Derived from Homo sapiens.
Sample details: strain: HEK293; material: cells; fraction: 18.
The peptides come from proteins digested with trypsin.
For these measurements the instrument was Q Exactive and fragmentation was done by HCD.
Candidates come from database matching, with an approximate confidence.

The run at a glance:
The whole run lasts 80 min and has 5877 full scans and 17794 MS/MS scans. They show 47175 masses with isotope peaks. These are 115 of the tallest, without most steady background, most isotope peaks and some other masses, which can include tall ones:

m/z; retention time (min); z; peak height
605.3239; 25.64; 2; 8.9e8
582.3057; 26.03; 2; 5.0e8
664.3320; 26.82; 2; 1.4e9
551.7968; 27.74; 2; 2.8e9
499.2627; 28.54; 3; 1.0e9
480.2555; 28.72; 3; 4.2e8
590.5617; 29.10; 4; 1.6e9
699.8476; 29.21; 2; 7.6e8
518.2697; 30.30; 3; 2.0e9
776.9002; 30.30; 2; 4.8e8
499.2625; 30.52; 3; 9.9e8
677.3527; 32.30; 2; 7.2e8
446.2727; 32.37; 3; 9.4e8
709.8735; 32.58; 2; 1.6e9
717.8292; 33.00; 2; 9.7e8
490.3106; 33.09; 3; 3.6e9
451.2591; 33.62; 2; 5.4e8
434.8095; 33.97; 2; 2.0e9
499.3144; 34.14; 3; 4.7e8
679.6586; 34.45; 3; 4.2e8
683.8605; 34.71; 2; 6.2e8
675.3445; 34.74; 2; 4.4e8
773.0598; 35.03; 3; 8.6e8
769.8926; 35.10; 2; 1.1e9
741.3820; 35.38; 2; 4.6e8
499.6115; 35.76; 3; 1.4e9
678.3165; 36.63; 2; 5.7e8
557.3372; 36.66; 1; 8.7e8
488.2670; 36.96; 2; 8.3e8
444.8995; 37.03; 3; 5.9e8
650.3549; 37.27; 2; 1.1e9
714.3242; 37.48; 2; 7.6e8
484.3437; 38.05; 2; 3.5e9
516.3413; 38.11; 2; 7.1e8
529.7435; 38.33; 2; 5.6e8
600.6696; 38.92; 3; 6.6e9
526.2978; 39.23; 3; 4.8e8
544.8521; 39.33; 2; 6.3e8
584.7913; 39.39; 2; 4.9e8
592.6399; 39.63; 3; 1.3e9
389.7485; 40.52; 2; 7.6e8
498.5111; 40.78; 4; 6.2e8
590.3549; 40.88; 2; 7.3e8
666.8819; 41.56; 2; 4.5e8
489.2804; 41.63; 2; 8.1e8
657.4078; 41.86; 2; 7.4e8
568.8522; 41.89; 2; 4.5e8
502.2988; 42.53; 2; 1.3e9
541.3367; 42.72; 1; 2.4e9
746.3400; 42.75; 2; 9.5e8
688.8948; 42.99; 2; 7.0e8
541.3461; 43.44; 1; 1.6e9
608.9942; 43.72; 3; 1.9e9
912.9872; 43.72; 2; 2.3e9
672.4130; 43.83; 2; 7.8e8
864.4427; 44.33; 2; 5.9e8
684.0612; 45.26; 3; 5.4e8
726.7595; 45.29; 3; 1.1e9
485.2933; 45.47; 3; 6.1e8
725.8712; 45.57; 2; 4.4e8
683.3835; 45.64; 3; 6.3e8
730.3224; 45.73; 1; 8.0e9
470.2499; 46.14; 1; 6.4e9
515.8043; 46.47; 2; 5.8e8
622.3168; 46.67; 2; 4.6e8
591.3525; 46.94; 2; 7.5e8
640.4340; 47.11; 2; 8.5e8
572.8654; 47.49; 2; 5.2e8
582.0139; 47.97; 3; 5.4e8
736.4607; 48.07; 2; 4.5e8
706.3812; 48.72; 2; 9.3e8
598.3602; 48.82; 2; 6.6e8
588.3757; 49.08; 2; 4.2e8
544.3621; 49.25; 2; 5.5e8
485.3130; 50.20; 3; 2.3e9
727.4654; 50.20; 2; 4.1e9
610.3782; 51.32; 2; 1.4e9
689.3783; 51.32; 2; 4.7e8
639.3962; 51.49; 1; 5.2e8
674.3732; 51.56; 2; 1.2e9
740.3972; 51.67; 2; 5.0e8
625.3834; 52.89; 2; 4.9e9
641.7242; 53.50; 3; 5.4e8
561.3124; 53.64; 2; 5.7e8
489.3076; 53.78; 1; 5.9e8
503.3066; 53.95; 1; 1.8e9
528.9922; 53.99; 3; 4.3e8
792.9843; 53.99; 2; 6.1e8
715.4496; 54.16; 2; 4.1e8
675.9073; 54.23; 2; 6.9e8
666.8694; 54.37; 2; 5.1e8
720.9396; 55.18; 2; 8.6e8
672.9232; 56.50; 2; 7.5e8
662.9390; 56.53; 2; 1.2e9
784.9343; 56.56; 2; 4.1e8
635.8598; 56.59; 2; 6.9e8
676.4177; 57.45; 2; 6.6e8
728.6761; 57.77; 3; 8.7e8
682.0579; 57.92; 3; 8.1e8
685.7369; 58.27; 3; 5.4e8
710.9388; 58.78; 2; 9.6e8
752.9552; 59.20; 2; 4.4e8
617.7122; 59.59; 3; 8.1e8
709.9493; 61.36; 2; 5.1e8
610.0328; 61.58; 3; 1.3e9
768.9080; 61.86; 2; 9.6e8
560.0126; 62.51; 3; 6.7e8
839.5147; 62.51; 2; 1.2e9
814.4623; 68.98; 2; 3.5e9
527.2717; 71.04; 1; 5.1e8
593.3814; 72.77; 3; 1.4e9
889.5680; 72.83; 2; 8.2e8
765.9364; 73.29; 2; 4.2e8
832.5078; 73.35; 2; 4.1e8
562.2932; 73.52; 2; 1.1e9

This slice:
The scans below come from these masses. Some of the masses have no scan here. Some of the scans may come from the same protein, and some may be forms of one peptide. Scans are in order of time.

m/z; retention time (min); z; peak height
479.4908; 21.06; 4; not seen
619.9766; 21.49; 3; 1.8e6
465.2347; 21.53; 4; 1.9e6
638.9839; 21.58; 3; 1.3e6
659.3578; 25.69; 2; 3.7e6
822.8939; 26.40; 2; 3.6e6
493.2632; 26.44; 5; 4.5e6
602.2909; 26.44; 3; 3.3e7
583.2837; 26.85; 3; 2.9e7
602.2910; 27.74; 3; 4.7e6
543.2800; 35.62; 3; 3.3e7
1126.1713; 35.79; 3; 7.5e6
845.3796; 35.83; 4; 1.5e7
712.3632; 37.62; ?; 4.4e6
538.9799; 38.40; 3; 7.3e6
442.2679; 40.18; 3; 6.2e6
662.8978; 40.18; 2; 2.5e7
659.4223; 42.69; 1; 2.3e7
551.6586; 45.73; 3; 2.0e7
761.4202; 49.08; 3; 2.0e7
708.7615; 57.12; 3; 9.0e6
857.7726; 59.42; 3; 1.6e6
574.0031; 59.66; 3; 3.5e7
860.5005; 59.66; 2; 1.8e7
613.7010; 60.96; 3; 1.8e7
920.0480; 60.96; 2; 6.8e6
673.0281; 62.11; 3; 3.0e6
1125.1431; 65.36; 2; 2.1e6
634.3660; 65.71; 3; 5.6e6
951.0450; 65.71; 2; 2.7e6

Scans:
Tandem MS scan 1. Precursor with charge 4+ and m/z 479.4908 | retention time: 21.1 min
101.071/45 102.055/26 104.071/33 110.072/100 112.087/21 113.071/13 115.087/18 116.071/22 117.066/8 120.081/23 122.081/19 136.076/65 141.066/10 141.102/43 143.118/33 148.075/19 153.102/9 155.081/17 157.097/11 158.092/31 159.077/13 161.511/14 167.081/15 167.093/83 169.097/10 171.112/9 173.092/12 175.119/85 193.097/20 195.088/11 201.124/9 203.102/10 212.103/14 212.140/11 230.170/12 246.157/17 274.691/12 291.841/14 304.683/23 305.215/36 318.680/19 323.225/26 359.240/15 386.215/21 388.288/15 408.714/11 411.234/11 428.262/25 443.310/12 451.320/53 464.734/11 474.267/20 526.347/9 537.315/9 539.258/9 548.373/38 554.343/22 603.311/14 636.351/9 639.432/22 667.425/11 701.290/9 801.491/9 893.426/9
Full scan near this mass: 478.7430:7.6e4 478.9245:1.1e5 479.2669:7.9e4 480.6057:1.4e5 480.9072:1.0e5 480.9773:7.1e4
Assignments: y1+ (175.119); y2+ (246.157); y3+ (359.240); y4+ (474.267); y5+ (603.311); b2+ (636.351); b2++ (318.680); b4++ (464.734); y1-NH3+ (158.092); Imm-Q (101.071); Imm-E (102.055); Imm-H (110.072); Imm-R-NH3 (112.087); Imm-Y (136.076); whole tag (305.215)
Assignment: (tmtpro)-HH(cam)YEQQQEDLAR (tentative, 45%) / (tmtpro)-H(cam)HYEQQQEDLAR (speculative, 30%) / something unlisted (speculative, 25%)

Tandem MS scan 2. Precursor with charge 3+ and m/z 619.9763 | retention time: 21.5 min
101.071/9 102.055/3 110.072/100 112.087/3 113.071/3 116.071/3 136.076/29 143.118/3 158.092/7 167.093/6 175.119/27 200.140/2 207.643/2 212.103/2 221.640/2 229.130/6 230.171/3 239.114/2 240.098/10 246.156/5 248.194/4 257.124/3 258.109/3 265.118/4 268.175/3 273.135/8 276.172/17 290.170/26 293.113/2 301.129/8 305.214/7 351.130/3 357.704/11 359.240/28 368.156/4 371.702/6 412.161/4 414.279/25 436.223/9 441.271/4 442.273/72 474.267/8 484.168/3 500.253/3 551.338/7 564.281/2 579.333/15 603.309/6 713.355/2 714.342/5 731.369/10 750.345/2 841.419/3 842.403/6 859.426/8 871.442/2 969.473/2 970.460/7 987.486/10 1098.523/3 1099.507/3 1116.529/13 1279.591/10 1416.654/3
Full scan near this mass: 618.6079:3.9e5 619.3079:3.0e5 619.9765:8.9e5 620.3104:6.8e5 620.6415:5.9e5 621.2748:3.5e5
Assignments: y1+ (175.119); y2+ (246.156); y3+ (359.240); y4+ (474.267); y5+ (603.309); y6+ (731.369); y7+ (859.426); y8+ (987.486); y9+ (1116.529); y10+ (1279.591); y11+ (1416.654); b1+ (442.273); b1++ (221.640); b2+ (579.333); b2++ (290.170); b3++ (371.702); b4+ (871.442); b4++ (436.223); b5++ (500.253); b6++ (564.281); b9++ (750.345); b11++ (842.403); y1-NH3+ (158.092); y2-NH3+ (229.130); y6-H2O+ (713.355); y6-NH3+ (714.342); y7-H2O+ (841.419); y8-H2O+ (969.473); y8-NH3+ (970.460); y9-H2O+ (1098.523); y9-NH3+ (1099.507); a1+ (414.279); a2+ (551.338); internal EQ-H2O (240.098); internal QQ (257.124); internal EQ (258.109); internal YE-CO (265.118); internal HY-CO (273.135); internal YE (293.113); internal HY (301.129); Imm-Q (101.071); Imm-E (102.055); Imm-H (110.072); Imm-R-NH3 (112.087); Imm-Y (136.076); whole tag (305.214)
Assignment: (tmtpro)-HHYEQQQEDLAR (firm, 99%)

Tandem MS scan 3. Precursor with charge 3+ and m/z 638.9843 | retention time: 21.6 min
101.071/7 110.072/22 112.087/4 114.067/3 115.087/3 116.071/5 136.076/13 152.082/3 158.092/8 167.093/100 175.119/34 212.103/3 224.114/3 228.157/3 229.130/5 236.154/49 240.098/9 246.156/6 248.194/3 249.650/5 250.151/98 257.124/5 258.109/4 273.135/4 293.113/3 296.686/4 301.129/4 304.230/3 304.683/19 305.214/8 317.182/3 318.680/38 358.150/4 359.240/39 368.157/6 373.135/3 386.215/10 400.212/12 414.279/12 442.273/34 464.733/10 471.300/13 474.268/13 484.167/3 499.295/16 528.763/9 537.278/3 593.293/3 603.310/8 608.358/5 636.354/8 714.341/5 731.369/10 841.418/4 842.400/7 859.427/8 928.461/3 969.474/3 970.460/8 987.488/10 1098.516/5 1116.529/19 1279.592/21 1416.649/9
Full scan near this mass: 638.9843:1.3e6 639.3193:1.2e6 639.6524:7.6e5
Relative to scan 2, the neutral mass is about 57.02 Da heavier. The peaks in common include that scan's y4+, y5+, y6+, y7+, y8+, y9+, y10+ and y11+. Shifted by that mass, divided by the ion's charge: scan 2's b1+ to 499.295, b1++ to 250.151, b2+ to 636.354, b2++ to 318.680, b3++ to 400.212.
Assignments: y1+ (175.119); y2+ (246.156); y3+ (359.240); y4+ (474.268); y5+ (603.310); y6+ (731.369); y7+ (859.427); y8+ (987.488); y9+ (1116.529); y10+ (1279.592); y11+ (1416.649); b1+ (499.295); b1++ (250.151); b2+ (636.354); b2++ (318.680); b3++ (400.212); b4+ (928.461); b4++ (464.733); b5++ (528.763); y1-NH3+ (158.092); y2-NH3+ (229.130); y6-NH3+ (714.341); y7-H2O+ (841.418); y7-NH3+ (842.400); y8-H2O+ (969.474); y8-NH3+ (970.460); y9-H2O+ (1098.516); a1+ (471.300); a2+ (608.358); internal EQ-H2O (240.098); internal QQ (257.124); internal EQ (258.109); internal HY-CO (273.135); internal YE (293.113); internal HY (301.129); internal QED (373.135); Imm-Q (101.071); Imm-H (110.072); Imm-R-NH3 (112.087); Imm-Y (136.076); whole tag (305.214)
Assignment: (tmtpro)-H(cam)HYEQQQEDLAR (fair, 70%) / something unlisted (speculative, 30%)

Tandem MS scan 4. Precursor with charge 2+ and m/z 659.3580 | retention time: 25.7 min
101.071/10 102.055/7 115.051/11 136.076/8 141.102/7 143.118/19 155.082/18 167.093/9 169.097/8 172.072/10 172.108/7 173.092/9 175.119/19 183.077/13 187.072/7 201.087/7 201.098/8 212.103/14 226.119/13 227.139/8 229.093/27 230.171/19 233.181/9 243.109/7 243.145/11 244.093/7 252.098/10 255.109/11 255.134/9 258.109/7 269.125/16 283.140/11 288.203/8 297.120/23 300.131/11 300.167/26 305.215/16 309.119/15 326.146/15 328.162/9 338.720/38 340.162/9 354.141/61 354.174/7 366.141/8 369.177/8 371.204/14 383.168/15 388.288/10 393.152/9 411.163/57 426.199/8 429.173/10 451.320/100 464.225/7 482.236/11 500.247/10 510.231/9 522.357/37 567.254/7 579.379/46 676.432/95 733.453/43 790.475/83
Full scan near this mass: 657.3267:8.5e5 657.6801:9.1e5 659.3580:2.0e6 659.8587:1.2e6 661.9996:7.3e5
Assignments: y1+ (451.320); y2+ (522.357); y3+ (579.379); y4+ (676.432); y5+ (733.453); y6+ (790.475); b2+ (201.087); b3+ (258.109); b6+ (429.173); b2-H2O+ (183.077); b4-H2O+ (297.120); b5-H2O+ (354.141); b6-H2O+ (411.163); b7-H2O+ (510.231); b8-H2O+ (567.254); a1+ (102.055); a2+ (173.092); internal GG (115.051); internal GP (155.082); internal GGG (172.072); internal GGP (212.103); internal PGA (226.119); internal GGGG (229.093); internal AGGG (243.109); internal GGPG (269.125); internal GPGA (283.140); whole tag (305.215)
Assignment: EAGGGGVGGPGAK(tmtpro) (firm, 99%)

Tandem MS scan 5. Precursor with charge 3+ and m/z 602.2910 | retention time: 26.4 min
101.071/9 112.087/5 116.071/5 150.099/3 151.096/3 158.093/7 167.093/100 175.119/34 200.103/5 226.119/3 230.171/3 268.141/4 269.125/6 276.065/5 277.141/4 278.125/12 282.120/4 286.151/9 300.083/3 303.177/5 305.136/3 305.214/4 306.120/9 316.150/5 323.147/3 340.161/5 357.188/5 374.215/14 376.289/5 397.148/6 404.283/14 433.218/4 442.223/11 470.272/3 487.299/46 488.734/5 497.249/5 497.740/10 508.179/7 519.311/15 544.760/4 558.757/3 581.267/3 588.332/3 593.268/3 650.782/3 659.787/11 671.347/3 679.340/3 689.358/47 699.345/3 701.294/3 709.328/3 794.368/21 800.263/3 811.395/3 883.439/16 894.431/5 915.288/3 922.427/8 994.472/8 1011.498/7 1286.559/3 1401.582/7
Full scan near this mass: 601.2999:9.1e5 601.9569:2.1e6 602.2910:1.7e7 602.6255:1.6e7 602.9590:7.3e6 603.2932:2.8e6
Assignments: y1+ (175.119); y2+ (303.177); y3+ (374.215); y4+ (487.299); y6+ (689.358); y7+ (883.439); y7++ (442.223); y8+ (1011.498); y10+ (1286.559); y11+ (1401.582); y11++ (701.294); b1+ (404.283); b2+ (519.311); b3+ (679.340); b4+ (794.368); b5+ (922.427); b6++ (558.757); b8++ (659.787); y1-NH3+ (158.093); y2-NH3+ (286.151); y3-NH3+ (357.188); y4-NH3+ (470.272); y6-H2O+ (671.347); y7-H2O++ (433.218); y8-NH3+ (994.472); y8-H2O++ (497.249); y8-NH3++ (497.740); b7-H2O++ (593.268); b8-H2O++ (650.782); a1+ (376.289); a5+ (894.431); internal AQ (200.103); internal DC(cam) (276.065); internal H(cam)S (282.120); internal SDI (316.150); internal QH(cam) (323.147); internal H(cam)SD (397.148); Imm-Q (101.071); Imm-R-NH3 (112.087); whole tag (305.214)
Assignment: (tmtpro)-VDC(cam)DQH(cam)SDIAQR (good, 90%)

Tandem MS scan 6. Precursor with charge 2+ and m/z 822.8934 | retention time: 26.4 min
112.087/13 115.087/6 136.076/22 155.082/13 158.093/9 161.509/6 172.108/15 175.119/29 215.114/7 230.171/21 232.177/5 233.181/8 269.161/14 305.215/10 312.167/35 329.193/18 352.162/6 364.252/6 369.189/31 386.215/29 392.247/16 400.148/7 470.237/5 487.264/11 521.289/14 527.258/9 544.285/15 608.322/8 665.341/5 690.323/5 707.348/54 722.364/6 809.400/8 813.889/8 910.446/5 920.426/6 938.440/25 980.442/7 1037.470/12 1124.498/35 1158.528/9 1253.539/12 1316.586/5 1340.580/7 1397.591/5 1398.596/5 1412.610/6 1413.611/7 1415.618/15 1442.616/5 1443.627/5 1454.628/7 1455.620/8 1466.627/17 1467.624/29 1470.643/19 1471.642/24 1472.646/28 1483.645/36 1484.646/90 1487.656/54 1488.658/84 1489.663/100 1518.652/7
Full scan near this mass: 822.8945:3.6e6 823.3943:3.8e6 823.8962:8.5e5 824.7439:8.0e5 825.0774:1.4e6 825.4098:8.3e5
Assignments: y1+ (175.119); y3+ (329.193); y4+ (386.215); y5+ (487.264); y6+ (544.285); y7+ (707.348); y10+ (980.442); y11+ (1037.470); y12+ (1124.498); y13+ (1253.539); b1+ (392.247); b2+ (521.289); b3+ (608.322); b4+ (665.341); b5+ (722.364); b6+ (809.400); b7+ (938.440); b9+ (1158.528); b11+ (1316.586); y1-NH3+ (158.093); y2-NH3+ (215.114); y3-NH3+ (312.167); y4-NH3+ (369.189); y5-NH3+ (470.237); y6-NH3+ (527.258); y7-NH3+ (690.323); b7-H2O+ (920.426); a1+ (364.252); a7+ (910.446); p-H2O++ (813.889); internal GP (155.082); Imm-R-NH3 (112.087); Imm-Y (136.076); whole tag (305.215)
Assignment: (tmtpro)-SESGGSEYGTGPGR (firm, 99%)

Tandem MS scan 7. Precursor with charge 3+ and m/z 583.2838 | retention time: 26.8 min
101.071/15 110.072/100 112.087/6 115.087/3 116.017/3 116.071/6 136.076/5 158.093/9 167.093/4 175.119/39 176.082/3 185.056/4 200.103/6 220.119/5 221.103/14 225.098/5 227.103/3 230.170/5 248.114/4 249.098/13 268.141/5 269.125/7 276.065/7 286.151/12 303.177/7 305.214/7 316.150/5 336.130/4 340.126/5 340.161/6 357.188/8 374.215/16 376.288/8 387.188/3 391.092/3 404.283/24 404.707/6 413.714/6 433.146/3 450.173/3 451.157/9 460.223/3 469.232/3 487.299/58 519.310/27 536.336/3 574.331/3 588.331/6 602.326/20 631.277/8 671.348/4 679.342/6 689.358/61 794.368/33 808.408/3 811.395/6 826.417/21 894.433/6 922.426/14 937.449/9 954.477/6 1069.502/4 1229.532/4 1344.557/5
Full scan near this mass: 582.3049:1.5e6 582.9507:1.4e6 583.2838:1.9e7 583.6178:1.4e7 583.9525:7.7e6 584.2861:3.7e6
Relative to scan 5, the neutral mass is about 57.02 Da lighter. The peaks in common include scan 5's b3+, b4+, b5+, y1+, y2+, y3+, y4+ and y6+. Moved by the same mass, divided by the ion's charge: that scan's b8++ to 631.277, y7+ to 826.417, y7++ to 413.714, y8+ to 954.477, y10+ to 1229.532.
Assignments: y1+ (175.119); y2+ (303.177); y3+ (374.215); y4+ (487.299); y5+ (602.326); y6+ (689.358); y7+ (826.417); y7++ (413.714); y8+ (954.477); y9+ (1069.502); y10+ (1229.532); y11+ (1344.557); b1+ (404.283); b2+ (519.310); b3+ (679.342); b4+ (794.368); b5+ (922.426); b8++ (631.277); y1-NH3+ (158.093); y2-NH3+ (286.151); y3-NH3+ (357.188); y6-H2O+ (671.348); y7-H2O+ (808.408); y7-H2O++ (404.707); y8-NH3+ (937.449); y8-NH3++ (469.232); a1+ (376.288); a5+ (894.433); internal AQ (200.103); internal HS (225.098); internal DC(cam) (276.065); internal SDI (316.150); internal HSD (340.126); internal SDIA (387.188); internal DC(cam)D (391.092); Imm-Q (101.071); Imm-H (110.072); Imm-R-NH3 (112.087); whole tag (305.214)
Assignment: (tmtpro)-VDC(cam)DQHSDIAQR (firm, 99%)

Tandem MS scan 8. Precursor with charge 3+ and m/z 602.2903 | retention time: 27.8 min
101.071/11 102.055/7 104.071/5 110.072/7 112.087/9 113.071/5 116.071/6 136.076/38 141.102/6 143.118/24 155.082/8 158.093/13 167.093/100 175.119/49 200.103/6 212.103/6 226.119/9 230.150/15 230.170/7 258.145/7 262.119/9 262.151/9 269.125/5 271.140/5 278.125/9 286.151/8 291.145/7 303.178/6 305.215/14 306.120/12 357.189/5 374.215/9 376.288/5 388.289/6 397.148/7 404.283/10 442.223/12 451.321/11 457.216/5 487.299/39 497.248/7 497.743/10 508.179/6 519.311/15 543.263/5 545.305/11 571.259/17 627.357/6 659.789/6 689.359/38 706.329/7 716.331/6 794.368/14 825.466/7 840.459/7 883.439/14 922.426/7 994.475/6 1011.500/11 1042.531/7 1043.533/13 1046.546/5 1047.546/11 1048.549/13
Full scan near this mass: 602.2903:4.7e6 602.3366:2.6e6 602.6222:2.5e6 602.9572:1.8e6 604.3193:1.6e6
Same precursor as scan 5. Recurring here: scan 5's y1+, y2+, y3+, y4+, y6+, y7+, y7++ and y8+.
Assignments: y1+ (175.119); y2+ (303.178); y3+ (374.215); y4+ (487.299); y6+ (689.359); y7+ (883.439); y7++ (442.223); y8+ (1011.500); b1+ (404.283); b2+ (519.311); b4+ (794.368); b5+ (922.426); b8++ (659.789); b9++ (716.331); y1-NH3+ (158.093); y2-NH3+ (286.151); y3-NH3+ (357.189); y8-NH3+ (994.475); y8-H2O++ (497.248); y8-NH3++ (497.743); a1+ (376.288); internal H(cam)SD (397.148); Imm-Q (101.071); Imm-H (110.072); Imm-R-NH3 (112.087); whole tag (305.215)
Assignment: (tmtpro)-VDC(cam)DQH(cam)SDIAQR (good, 90%)

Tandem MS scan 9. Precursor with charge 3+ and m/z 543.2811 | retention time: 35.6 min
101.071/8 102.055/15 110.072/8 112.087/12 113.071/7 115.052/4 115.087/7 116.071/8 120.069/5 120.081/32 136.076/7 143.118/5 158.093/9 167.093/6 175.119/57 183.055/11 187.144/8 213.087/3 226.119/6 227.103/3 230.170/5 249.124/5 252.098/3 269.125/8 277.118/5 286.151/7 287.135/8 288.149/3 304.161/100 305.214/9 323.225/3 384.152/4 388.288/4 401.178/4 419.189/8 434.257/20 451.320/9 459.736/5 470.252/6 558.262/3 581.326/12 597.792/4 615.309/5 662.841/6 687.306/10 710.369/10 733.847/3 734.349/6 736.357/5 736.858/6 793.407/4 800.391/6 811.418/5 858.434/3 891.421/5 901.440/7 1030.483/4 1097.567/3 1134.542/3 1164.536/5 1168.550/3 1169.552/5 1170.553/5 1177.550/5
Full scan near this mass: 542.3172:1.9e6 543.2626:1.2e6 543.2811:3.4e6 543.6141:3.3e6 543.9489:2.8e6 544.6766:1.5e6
Assignments: y1+ (175.119); y2+ (304.161); y3+ (419.189); y4++ (288.149); y7++ (459.736); y9++ (597.792); b1+ (434.257); b2+ (581.326); b3+ (710.369); b4+ (811.418); b8++ (662.841); y1-NH3+ (158.093); y2-H2O+ (286.151); y2-NH3+ (287.135); y3-H2O+ (401.178); y4-NH3+ (558.262); y5-NH3+ (687.306); y6-NH3+ (800.391); y7-NH3+ (901.440); y8-NH3+ (1030.483); y9-NH3+ (1177.550); b4-H2O+ (793.407); internal FE-CO (249.124); internal FE (277.118); Imm-E (102.055); Imm-R-NH3 (112.087); Imm-F (120.081); whole tag (305.214)
Assignment: (tmtpro)-EFETIERDER (firm, 99%)

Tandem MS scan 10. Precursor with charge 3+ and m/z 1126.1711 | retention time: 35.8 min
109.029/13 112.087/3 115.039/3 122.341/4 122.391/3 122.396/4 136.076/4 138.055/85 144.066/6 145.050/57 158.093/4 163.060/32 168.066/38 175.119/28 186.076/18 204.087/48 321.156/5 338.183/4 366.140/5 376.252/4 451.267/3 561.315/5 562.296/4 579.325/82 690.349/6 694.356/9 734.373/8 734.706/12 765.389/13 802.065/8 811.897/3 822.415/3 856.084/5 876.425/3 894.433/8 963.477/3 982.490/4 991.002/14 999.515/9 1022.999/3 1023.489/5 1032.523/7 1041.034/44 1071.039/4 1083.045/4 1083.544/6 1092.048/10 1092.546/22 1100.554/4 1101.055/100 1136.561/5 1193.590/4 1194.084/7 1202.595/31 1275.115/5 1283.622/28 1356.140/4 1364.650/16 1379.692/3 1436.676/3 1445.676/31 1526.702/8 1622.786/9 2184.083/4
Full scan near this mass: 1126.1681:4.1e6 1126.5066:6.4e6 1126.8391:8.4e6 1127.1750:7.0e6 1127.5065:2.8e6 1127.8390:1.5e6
Assignments: y1+ (175.119); y2+ (338.183); y3+ (451.267); y4+ (579.325); y5+ (694.356); y6+ (765.389); y7+ (894.433); y9+ (1136.561); y11+ (1379.692); y11++ (690.349); y13+ (1622.786); y13++ (811.897); b1+ (376.252); y1-NH3+ (158.093); y2-NH3+ (321.156); y4-H2O+ (561.315); y4-NH3+ (562.296); y7-H2O+ (876.425); b12-NH3++ (822.415); ox HexNAc fragment (138.055); ox HexNAc fragment (144.066); ox HexNAc-2H2O (168.066); ox HexNAc-H2O (186.076); ox HexNAc (204.087); ox HexHexNAc (366.140); Y1+++ (734.373); Y2+++ (802.065); Y3+++ (856.084); Y0++ (999.515); Y1++ (1101.055); Y2++ (1202.595); Y3++ (1283.622); Y4++ (1364.650); Y5++ (1445.676); Imm-R-NH3 (112.087); Imm-Y (136.076); Y1+++ M+1 (734.706)
Assignment: (tmtpro)-AN(HexNAc2Hex6)ESRLEEADQLYR (good, 90%)

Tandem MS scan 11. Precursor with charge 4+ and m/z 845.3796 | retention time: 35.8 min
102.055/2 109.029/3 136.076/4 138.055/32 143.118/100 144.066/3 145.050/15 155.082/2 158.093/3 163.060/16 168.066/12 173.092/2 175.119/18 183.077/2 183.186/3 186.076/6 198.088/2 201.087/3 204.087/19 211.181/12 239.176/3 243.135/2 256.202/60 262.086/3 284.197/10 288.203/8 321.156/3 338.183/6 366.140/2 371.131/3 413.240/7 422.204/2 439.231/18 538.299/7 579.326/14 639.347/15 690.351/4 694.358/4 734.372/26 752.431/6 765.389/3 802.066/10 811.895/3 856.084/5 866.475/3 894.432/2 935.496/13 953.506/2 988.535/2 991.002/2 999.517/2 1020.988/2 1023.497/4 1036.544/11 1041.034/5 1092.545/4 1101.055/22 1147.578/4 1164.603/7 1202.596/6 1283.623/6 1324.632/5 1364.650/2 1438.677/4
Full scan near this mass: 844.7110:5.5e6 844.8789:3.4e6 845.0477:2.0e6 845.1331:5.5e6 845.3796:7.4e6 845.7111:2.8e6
Assignments: y1+ (175.119); y2+ (338.183); y4+ (579.326); y5+ (694.358); y6+ (765.389); y7+ (894.432); y11++ (690.351); y13++ (811.895); y1-NH3+ (158.093); y2-NH3+ (321.156); ox HexNAc fragment (138.055); ox HexNAc fragment (144.066); ox HexNAc-2H2O (168.066); ox HexNAc-H2O (186.076); ox HexNAc (204.087); ox HexHexNAc (366.140); Y1+++ (734.372); Y2+++ (802.066); Y3+++ (856.084); Y0++ (999.517); Y1++ (1101.055); Y2++ (1202.596); Y3++ (1283.623); Y4++ (1364.650); Imm-E (102.055); Imm-Y (136.076)
Assignment: (tmtpro)-AN(HexNAc2Hex6)ESRLEEADQLYR as its M+2 isotope (good, 90%)

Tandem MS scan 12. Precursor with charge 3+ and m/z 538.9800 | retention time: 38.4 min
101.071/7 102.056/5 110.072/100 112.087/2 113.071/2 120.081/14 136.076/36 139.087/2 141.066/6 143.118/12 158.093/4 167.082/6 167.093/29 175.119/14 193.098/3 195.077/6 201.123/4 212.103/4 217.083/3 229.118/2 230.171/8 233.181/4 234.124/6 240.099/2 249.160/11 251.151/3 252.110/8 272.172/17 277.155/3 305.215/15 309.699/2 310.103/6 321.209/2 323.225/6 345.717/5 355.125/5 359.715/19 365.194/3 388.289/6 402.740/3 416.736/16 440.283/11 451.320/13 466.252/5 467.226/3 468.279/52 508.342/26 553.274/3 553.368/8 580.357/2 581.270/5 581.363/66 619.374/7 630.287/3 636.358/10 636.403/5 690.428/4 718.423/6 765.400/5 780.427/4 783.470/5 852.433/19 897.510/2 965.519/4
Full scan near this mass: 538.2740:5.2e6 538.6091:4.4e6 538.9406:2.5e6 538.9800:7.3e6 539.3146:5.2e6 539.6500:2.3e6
Assignments: y1+ (451.320); y2+ (508.342); y3+ (636.403); y4+ (783.470); y5+ (897.510); b1+ (468.279); b2+ (581.363); b3+ (718.423); b3++ (359.715); b4++ (416.736); y3-NH3+ (619.374); a1+ (440.283); a2+ (553.368); a3+ (690.428); internal LH (251.151); internal HN (252.110); internal LHN (365.194); Imm-Q (101.071); Imm-H (110.072); Imm-F (120.081); Imm-Y (136.076); whole tag (305.215)
Assignment: (tmtpro)-YLHNFQGK(tmtpro) (firm, 99%)

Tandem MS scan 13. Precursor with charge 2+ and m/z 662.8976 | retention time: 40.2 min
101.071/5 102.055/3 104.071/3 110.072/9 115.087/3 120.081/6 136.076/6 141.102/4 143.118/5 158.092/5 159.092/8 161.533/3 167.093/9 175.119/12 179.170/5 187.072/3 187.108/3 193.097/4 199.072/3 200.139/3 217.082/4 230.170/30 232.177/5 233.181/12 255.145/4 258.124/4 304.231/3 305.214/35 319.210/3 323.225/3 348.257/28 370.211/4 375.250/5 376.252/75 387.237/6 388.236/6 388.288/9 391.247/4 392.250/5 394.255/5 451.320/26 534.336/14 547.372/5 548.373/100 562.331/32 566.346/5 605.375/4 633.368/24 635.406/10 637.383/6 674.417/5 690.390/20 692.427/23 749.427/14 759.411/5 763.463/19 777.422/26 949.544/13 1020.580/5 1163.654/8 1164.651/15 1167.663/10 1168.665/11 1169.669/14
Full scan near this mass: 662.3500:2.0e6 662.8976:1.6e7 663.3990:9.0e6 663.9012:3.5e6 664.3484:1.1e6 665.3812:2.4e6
Assignments: y1+ (451.320); y2+ (548.373); y3+ (635.406); y4+ (692.427); y5+ (763.463); y6+ (949.544); b1+ (376.252); b2+ (562.331); b3+ (633.368); b4+ (690.390); b5+ (777.422); y4-H2O+ (674.417); b5-H2O+ (759.411); a1+ (348.257); a2+ (534.336); a3+ (605.375); a5+ (749.427); internal WA (258.124); Imm-W (159.092); whole tag (305.214)
Assignment: (tmtpro)-AWAGSPK(tmtpro) (firm, 99%)

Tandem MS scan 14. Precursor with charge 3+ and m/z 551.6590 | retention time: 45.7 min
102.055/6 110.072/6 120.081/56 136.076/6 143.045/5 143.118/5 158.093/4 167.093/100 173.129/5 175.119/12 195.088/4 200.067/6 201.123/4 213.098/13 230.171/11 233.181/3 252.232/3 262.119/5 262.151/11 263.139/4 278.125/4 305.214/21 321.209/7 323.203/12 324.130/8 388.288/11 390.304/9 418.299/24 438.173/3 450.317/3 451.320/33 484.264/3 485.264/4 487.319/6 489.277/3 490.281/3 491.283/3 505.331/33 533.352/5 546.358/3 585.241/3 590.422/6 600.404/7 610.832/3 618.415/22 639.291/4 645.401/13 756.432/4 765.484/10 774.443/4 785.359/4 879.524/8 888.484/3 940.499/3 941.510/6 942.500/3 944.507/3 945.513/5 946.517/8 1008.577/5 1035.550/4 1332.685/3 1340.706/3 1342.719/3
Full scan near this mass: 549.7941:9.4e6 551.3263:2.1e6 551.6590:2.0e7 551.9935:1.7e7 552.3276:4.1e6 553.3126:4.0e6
Assignments: y1+ (451.320); y2+ (645.401); y2++ (323.203); y3+ (774.443); y4+ (888.484); y5+ (1035.550); b1+ (418.299); b2+ (505.331); b3+ (618.415); b4+ (765.484); b5+ (879.524); b6+ (1008.577); y3-H2O+ (756.432); b2-H2O+ (487.319); b3-H2O+ (600.404); a1+ (390.304); a3+ (590.422); internal SI-CO (173.129); internal SI (201.123); internal FN (262.119); internal EH(cam) (324.130); internal NEH(cam) (438.173); internal FNEH(cam) (585.241); Imm-E (102.055); Imm-H (110.072); Imm-F (120.081); whole tag (305.214)
Assignment: (tmtpro)-ISIFNEH(cam)K(tmtpro) (good, 90%)

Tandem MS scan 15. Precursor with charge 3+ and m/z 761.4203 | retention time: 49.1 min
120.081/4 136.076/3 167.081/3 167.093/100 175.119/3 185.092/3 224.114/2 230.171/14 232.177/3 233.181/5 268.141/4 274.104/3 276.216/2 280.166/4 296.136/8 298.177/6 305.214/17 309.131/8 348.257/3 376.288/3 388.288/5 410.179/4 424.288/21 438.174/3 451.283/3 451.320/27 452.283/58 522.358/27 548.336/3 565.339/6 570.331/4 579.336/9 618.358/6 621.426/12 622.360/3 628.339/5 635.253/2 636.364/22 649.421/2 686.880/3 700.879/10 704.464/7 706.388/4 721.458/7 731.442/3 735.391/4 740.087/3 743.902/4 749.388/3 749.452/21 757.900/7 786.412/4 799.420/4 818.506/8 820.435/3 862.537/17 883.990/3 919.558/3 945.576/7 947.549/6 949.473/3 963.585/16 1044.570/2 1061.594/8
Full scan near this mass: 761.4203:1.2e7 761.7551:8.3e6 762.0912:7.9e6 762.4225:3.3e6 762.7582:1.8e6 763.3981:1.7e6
Assignments: y1+ (451.320); y2+ (522.358); y3+ (621.426); b1+ (452.283); b3+ (636.364); b4+ (749.452); b5+ (862.537); b6+ (963.585); b7++ (579.336); b9++ (700.879); b10++ (757.900); y4-CH4SO+ (704.464); y5-CH4SO+ (818.506); y6-CH4SO+ (947.549); y7-CH4SO+ (1061.594); b3-H2O+ (618.358); b4-H2O+ (731.442); b6-H2O+ (945.576); b7-H2O++ (570.331); b10-NH3++ (749.388); a1+ (424.288); a4+ (721.458); p-CH4SO+++ (740.087); internal PS-H2O (167.081); internal PS (185.092); internal TH(cam)-CO (268.141); internal PSL-H2O (280.166); internal TH(cam) (296.136); internal PSL (298.177); internal H(cam)N (309.131); internal TH(cam)N (410.179); internal H(cam)NE (438.174); internal PSLLTH(cam) (706.388); Imm-F (120.081); whole tag (305.214)
Assignment: (tmtpro)-FPSLLTH(cam)NENM(ox)VAK(tmtpro) (good, 90%)

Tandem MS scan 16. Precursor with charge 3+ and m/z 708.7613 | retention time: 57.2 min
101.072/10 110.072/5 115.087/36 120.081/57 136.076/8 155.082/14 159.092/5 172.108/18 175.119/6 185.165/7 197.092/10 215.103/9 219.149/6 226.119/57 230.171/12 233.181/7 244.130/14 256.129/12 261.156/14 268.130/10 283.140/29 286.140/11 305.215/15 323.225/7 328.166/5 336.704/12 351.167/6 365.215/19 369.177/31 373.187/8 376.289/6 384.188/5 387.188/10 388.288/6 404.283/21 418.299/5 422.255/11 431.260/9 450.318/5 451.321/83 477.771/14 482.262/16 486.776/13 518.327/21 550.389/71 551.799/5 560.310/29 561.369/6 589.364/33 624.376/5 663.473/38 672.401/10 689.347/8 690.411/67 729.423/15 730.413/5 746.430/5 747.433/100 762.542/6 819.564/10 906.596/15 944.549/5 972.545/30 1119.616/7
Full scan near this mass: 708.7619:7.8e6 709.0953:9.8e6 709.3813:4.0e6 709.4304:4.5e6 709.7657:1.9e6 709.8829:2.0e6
Assignments: y1+ (451.321); y2+ (550.389); y3+ (663.473); y4+ (762.542); y5+ (819.564); y6+ (906.596); b1+ (404.283); b2+ (518.327); b3+ (589.364); b4+ (690.411); b5+ (747.433); b7+ (972.545); b8+ (1119.616); b4-H2O+ (672.401); b5-H2O+ (729.423); b5-NH3+ (730.413); a1+ (376.289); a3+ (561.369); a7+ (944.549); internal GP (155.082); internal PQ (226.119); internal VSG (244.130); internal TGP (256.129); internal GPQ (283.140); internal PQF (373.187); internal TGPQ (384.188); Imm-Q (101.072); Imm-F (120.081); whole tag (305.215)
Assignment: (tmtpro)-VNATGPQFVSGVIVK(tmtpro) (firm, 99%)

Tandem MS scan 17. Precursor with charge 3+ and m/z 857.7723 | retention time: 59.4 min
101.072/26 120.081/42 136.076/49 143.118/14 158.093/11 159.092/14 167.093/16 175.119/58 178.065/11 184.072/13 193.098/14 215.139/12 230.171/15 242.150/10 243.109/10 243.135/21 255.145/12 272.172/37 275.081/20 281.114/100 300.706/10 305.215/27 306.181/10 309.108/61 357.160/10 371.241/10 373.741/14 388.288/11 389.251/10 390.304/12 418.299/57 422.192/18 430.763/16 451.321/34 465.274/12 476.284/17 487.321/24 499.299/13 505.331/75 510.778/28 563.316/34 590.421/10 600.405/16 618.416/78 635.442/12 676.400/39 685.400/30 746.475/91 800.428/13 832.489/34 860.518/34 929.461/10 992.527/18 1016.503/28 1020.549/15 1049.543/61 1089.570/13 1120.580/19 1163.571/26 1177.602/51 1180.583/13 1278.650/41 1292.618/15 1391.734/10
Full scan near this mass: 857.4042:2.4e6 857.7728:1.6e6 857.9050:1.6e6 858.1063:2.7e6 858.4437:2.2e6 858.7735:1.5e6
Assignments: y1+ (175.119); y3+ (389.251); y4+ (476.284); y5+ (563.316); y6+ (676.400); y8+ (832.489); y9+ (992.527); y10+ (1049.543); y11+ (1120.580); y12+ (1177.602); y13+ (1278.650); y14+ (1391.734); b1+ (418.299); b2+ (505.331); b3+ (618.416); b4+ (746.475); b5+ (860.518); b6+ (1020.549); b7+ (1180.583); y1-NH3+ (158.093); y3-H2O+ (371.241); b2-H2O+ (487.321); b3-H2O+ (600.405); a1+ (390.304); a3+ (590.421); internal LT (215.139); internal LQ (242.150); internal QN (243.109); internal NC(cam) (275.081); Imm-Q (101.072); whole tag (305.215)
Assignment: (tmtpro)-LSLQNC(cam)C(cam)LTGAGC(cam)GVLSSTLR (firm, 99%)

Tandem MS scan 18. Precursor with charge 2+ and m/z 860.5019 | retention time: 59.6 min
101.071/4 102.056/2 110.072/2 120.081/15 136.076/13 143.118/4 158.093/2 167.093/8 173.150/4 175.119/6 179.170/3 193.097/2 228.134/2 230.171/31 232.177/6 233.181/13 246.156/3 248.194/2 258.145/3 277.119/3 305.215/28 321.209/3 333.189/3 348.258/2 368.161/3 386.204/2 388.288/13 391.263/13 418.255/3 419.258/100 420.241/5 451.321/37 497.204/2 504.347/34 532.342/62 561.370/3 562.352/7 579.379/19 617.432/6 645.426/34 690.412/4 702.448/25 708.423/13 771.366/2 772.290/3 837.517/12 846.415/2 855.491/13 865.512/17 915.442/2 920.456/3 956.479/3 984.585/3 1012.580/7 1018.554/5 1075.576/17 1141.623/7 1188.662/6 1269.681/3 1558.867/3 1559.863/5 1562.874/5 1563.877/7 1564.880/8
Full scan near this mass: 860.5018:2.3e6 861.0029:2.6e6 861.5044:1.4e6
Assignments: y1+ (451.321); y2+ (579.379); y3+ (708.423); y4+ (855.491); y5+ (1018.554); y6+ (1075.576); y7+ (1188.662); b1+ (419.258); b2+ (532.342); b3+ (645.426); b4+ (702.448); b5+ (865.512); b6+ (1012.580); b7+ (1141.623); b8+ (1269.681); y2-H2O+ (561.370); y2-NH3+ (562.352); y3-H2O+ (690.412); a1+ (391.263); a2+ (504.347); a3+ (617.432); a5+ (837.517); a6+ (984.585); internal FE (277.119); internal GYF (368.161); internal GYFE (497.204); Imm-Q (101.071); Imm-E (102.056); Imm-F (120.081); Imm-Y (136.076); whole tag (305.215)
Assignment: (tmtpro)-NIIGYFEQK(tmtpro) (firm, 99%)

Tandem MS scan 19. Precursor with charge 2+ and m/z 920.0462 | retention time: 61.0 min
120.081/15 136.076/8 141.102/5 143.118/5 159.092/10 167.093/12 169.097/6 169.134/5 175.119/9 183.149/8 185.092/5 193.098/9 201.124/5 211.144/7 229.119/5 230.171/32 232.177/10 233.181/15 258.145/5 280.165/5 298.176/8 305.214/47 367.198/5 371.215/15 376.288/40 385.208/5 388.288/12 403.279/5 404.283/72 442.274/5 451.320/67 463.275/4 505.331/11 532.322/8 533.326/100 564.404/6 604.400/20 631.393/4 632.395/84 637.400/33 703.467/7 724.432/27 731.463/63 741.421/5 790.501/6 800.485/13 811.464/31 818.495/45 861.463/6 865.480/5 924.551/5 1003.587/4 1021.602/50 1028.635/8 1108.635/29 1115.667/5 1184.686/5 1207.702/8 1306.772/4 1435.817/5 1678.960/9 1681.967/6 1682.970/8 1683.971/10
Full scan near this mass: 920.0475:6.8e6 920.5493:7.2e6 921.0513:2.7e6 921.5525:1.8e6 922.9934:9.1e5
Assignments: y1+ (451.320); y2+ (637.400); y3+ (724.432); y4+ (811.464); y5+ (924.551); y6+ (1021.602); y7+ (1108.635); y8+ (1207.702); y9+ (1306.772); y10+ (1435.817); b1+ (404.283); b2+ (533.326); b3+ (632.395); b4+ (731.463); b5+ (818.495); b7+ (1028.635); b8+ (1115.667); y6-H2O+ (1003.587); b5-H2O+ (800.485); b9-H2O+ (1184.686); a1+ (376.288); a2+ (505.331); a3+ (604.400); a4+ (703.467); a5+ (790.501); internal PL-CO (183.149); internal SP (185.092); internal LS (201.124); internal PL (211.144); internal EV (229.119); internal SPL-H2O (280.165); internal SPL (298.176); internal SPLS (385.208); Imm-W (159.092); whole tag (305.214)
Assignment: (tmtpro)-VEVVSPLSSWK(tmtpro) (firm, 99%)

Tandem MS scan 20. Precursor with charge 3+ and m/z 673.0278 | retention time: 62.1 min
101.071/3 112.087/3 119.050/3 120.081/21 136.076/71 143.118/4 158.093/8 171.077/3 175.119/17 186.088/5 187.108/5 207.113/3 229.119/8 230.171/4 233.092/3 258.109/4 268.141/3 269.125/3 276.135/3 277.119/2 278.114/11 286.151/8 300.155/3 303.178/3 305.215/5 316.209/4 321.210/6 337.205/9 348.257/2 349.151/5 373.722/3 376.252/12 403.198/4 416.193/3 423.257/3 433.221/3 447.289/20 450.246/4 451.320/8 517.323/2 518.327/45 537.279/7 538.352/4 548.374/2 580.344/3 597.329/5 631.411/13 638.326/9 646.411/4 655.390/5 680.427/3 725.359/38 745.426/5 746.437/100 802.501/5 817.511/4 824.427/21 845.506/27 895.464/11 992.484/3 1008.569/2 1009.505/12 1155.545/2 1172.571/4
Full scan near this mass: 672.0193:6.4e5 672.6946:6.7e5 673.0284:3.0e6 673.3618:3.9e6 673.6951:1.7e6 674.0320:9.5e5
Assignments: y1+ (175.119); y2+ (303.178); y3+ (450.246); y4+ (537.279); y5+ (638.326); y6+ (725.359); y7+ (824.427); y8+ (895.464); y9+ (1009.505); y10+ (1172.571); b1+ (376.252); b2+ (447.289); b3+ (518.327); b4+ (631.411); b5+ (746.437); b6+ (845.506); b7+ (1008.569); y1-NH3+ (158.093); y2-NH3+ (286.151); y3-NH3+ (433.221); y9-NH3+ (992.484); y10-NH3+ (1155.545); a1+ (348.257); a6+ (817.511); internal NA (186.088); internal VS (187.108); internal LD (229.119); internal FQ (276.135); internal YN (278.114); internal ALD (300.155); internal YNA (349.151); Imm-Q (101.071); Imm-R-NH3 (112.087); Imm-F (120.081); Imm-Y (136.076); whole tag (305.215)
Assignment: (tmtpro)-AAALDVYNAVSTSFQR (firm, 99%)

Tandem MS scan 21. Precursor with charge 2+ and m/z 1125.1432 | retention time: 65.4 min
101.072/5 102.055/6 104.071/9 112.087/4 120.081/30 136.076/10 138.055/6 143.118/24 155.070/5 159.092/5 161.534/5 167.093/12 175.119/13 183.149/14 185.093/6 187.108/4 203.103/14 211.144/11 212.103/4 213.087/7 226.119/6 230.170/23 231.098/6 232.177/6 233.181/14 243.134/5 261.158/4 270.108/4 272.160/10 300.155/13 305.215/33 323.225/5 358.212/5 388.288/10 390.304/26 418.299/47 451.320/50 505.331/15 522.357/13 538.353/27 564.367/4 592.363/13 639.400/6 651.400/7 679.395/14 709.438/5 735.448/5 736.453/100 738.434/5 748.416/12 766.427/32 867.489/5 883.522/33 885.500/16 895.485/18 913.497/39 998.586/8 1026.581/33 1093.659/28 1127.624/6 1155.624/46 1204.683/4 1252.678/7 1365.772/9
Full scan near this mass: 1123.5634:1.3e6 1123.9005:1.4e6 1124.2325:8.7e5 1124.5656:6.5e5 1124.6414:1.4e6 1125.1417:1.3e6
Assignments: y1+ (451.320); y2+ (538.353); y3+ (639.400); y4+ (736.453); y5+ (883.522); y7+ (1093.659); b1+ (418.299); b2+ (505.331); b3+ (592.363); b4+ (679.395); b5+ (766.427); b6+ (913.497); b7+ (1026.581); b8+ (1155.624); b9+ (1252.678); b10+ (1365.772); y8-H2O+ (1204.683); b5-H2O+ (748.416); b6-H2O+ (895.485); a1+ (390.304); a3+ (564.367); a4+ (651.400); a5+ (738.434); a6+ (885.500); a7+ (998.586); a8+ (1127.624); internal PI-CO (183.149); internal PI (211.144); internal IE (243.134); internal FI (261.158); internal PIF (358.212); Imm-E (102.055); Imm-F (120.081); whole tag (305.215)
Assignment: (tmtpro)-ISSSSFIEPIFPTSK(tmtpro) as its M+1 isotope (firm, 99%)

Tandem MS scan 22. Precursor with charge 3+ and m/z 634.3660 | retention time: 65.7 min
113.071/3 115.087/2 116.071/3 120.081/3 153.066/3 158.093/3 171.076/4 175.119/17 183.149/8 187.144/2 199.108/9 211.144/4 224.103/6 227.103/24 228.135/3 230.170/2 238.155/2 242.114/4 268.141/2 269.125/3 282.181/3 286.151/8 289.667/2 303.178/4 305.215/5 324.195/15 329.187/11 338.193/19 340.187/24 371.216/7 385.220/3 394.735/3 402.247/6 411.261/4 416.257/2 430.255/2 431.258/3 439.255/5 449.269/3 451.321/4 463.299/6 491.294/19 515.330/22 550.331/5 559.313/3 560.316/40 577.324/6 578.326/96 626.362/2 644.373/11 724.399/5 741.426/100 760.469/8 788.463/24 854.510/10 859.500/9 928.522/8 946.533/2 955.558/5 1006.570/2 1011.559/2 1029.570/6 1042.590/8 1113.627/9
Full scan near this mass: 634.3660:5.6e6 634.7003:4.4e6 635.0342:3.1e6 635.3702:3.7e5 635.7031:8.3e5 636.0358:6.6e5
Assignments: y1+ (175.119); y2+ (303.178); y3+ (402.247); y4+ (515.330); y5+ (644.373); y6+ (741.426); y6++ (371.216); y7+ (854.510); y8+ (955.558); y9+ (1042.590); y10+ (1113.627); b1+ (491.294); b2+ (578.326); b4+ (788.463); b5+ (859.500); b6+ (946.533); y1-NH3+ (158.093); y2-NH3+ (286.151); y3-NH3+ (385.220); y5-H2O+ (626.362); y6-NH3+ (724.399); b2-H2O+ (560.316); b6-H2O+ (928.522); b7-H2O+ (1029.570); a1+ (463.299); a2+ (550.331); a4+ (760.469); internal PI-CO (183.149); internal PE-CO (199.108); internal PI (211.144); internal PE (227.103); internal VQ (228.135); internal PIA (282.181); internal LPE (340.187); internal PELV (439.255); whole tag (305.215)
Assignment: (tmtpro)-WSPIASTLPELVQR (firm, 99%)

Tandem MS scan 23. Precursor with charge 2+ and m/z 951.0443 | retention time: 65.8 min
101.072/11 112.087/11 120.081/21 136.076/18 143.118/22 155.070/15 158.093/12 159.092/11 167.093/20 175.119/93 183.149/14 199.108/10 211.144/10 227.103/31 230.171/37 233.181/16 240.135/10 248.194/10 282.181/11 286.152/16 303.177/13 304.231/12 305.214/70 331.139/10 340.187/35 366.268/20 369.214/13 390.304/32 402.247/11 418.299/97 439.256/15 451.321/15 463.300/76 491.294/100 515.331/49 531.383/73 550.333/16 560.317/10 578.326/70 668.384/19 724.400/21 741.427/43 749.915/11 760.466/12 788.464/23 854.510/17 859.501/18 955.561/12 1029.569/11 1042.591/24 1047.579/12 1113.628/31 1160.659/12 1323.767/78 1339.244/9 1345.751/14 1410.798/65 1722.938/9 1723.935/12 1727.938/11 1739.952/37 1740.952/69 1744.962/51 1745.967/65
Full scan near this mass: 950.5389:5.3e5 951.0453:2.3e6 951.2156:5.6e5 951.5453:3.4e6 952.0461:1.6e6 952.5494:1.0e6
Same neutral mass as scan 22, in a different charge state and at about the same time. Recurring here: scan 22's y2+, y3+, y4+, y6+, y7+, y8+, y9+ and y10+.
Assignments: y1+ (175.119); y2+ (303.177); y3+ (402.247); y4+ (515.331); y6+ (741.427); y7+ (854.510); y8+ (955.561); y9+ (1042.591); y10+ (1113.628); y12+ (1323.767); y13+ (1410.798); b1+ (491.294); b2+ (578.326); b4+ (788.464); b5+ (859.501); b7+ (1047.579); b8+ (1160.659); y1-NH3+ (158.093); y2-NH3+ (286.152); y6-NH3+ (724.400); b2-H2O+ (560.317); b7-H2O+ (1029.569); a1+ (463.300); a2+ (550.333); a4+ (760.466); internal PI-CO (183.149); internal PE-CO (199.108); internal PI (211.144); internal PE (227.103); internal PIA (282.181); internal LPE (340.187); internal SPIA (369.214); internal PELV (439.256); Imm-Q (101.072); Imm-R-NH3 (112.087); Imm-W (159.092); whole tag (305.214)
Assignment: (tmtpro)-WSPIASTLPELVQR (firm, 99%)

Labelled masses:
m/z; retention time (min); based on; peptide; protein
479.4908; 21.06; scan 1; (tmtpro)-HH(cam)YEQQQEDLAR (only a guess); CHD3 (or a close relative), if the peptide is right
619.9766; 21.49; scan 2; (tmtpro)-HHYEQQQEDLAR; CHD3 (or a close relative)
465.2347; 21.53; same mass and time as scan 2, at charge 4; (tmtpro)-HHYEQQQEDLAR; CHD3 (or a close relative)
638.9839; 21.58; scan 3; (tmtpro)-H(cam)HYEQQQEDLAR (uncertain); CHD3 (or a close relative), if the peptide is right
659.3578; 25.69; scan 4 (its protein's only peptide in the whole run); EAGGGGVGGPGAK(tmtpro); SERBP1 (rests on one peptide)
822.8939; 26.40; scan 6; (tmtpro)-SESGGSEYGTGPGR; CHD3
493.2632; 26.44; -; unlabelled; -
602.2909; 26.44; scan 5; (tmtpro)-VDC(cam)DQH(cam)SDIAQR; ERP44
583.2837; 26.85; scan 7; (tmtpro)-VDC(cam)DQHSDIAQR; ERP44
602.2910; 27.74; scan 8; (tmtpro)-VDC(cam)DQH(cam)SDIAQR; ERP44
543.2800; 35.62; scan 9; (tmtpro)-EFETIERDER; CPSF1
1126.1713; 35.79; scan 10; (tmtpro)-AN(HexNAc2Hex6)ESRLEEADQLYR; TMTC3
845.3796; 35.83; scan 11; (tmtpro)-AN(HexNAc2Hex6)ESRLEEADQLYR as its M+2 isotope; TMTC3
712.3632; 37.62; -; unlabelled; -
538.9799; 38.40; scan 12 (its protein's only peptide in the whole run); (tmtpro)-YLHNFQGK(tmtpro); KAT7 (rests on one peptide)
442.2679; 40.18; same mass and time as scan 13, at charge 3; (tmtpro)-AWAGSPK(tmtpro); PHGDH
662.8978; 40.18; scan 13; (tmtpro)-AWAGSPK(tmtpro); PHGDH
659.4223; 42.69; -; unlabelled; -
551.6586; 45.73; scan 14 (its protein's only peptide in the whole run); (tmtpro)-ISIFNEH(cam)K(tmtpro); CHAF1B (rests on one peptide)
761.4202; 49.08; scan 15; (tmtpro)-FPSLLTH(cam)NENM(ox)VAK(tmtpro); RPL10A
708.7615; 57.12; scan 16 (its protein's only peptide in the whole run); (tmtpro)-VNATGPQFVSGVIVK(tmtpro); LARP7 (rests on one peptide)
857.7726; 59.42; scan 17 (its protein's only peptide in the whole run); (tmtpro)-LSLQNC(cam)C(cam)LTGAGC(cam)GVLSSTLR; RNH1 (rests on one peptide)
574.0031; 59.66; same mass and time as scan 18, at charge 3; (tmtpro)-NIIGYFEQK(tmtpro); ERP44
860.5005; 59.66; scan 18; (tmtpro)-NIIGYFEQK(tmtpro); ERP44
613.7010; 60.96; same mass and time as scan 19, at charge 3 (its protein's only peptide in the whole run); (tmtpro)-VEVVSPLSSWK(tmtpro); PIGU (rests on one peptide)
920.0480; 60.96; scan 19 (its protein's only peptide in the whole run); (tmtpro)-VEVVSPLSSWK(tmtpro); PIGU (rests on one peptide)
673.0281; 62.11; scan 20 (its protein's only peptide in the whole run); (tmtpro)-AAALDVYNAVSTSFQR; ATAD5 (rests on one peptide)
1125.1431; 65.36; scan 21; (tmtpro)-ISSSSFIEPIFPTSK(tmtpro) as its M+1 isotope; TMTC3
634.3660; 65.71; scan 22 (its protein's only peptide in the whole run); (tmtpro)-WSPIASTLPELVQR; DCTN2 (rests on one peptide)
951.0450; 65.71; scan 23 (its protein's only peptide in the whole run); (tmtpro)-WSPIASTLPELVQR; DCTN2 (rests on one peptide)

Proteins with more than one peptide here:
- Scans 2 and 6: 2 peptides of Chromodomain-helicase-DNA-binding protein 3 (CHD3, Q12873). These scans cover residues 88-101 and 1324-1335 of its 2000 residues. 1 of the peptides could also come from a close relative. Scans 1 and 3 may belong here too.
- Scans 5, 7, 8 and 18: 2 peptides of Endoplasmic reticulum resident protein 44 (ERP44, Q9BS26). These scans cover residues 90-101 and 162-170 of its 406 residues.
- Scans 10, 11 and 21: 2 peptides of Protein O-mannosyl-transferase TMTC3 (TMTC3, Q6ZXV5). These scans cover residues 540-553 and 819-833 of its 915 residues.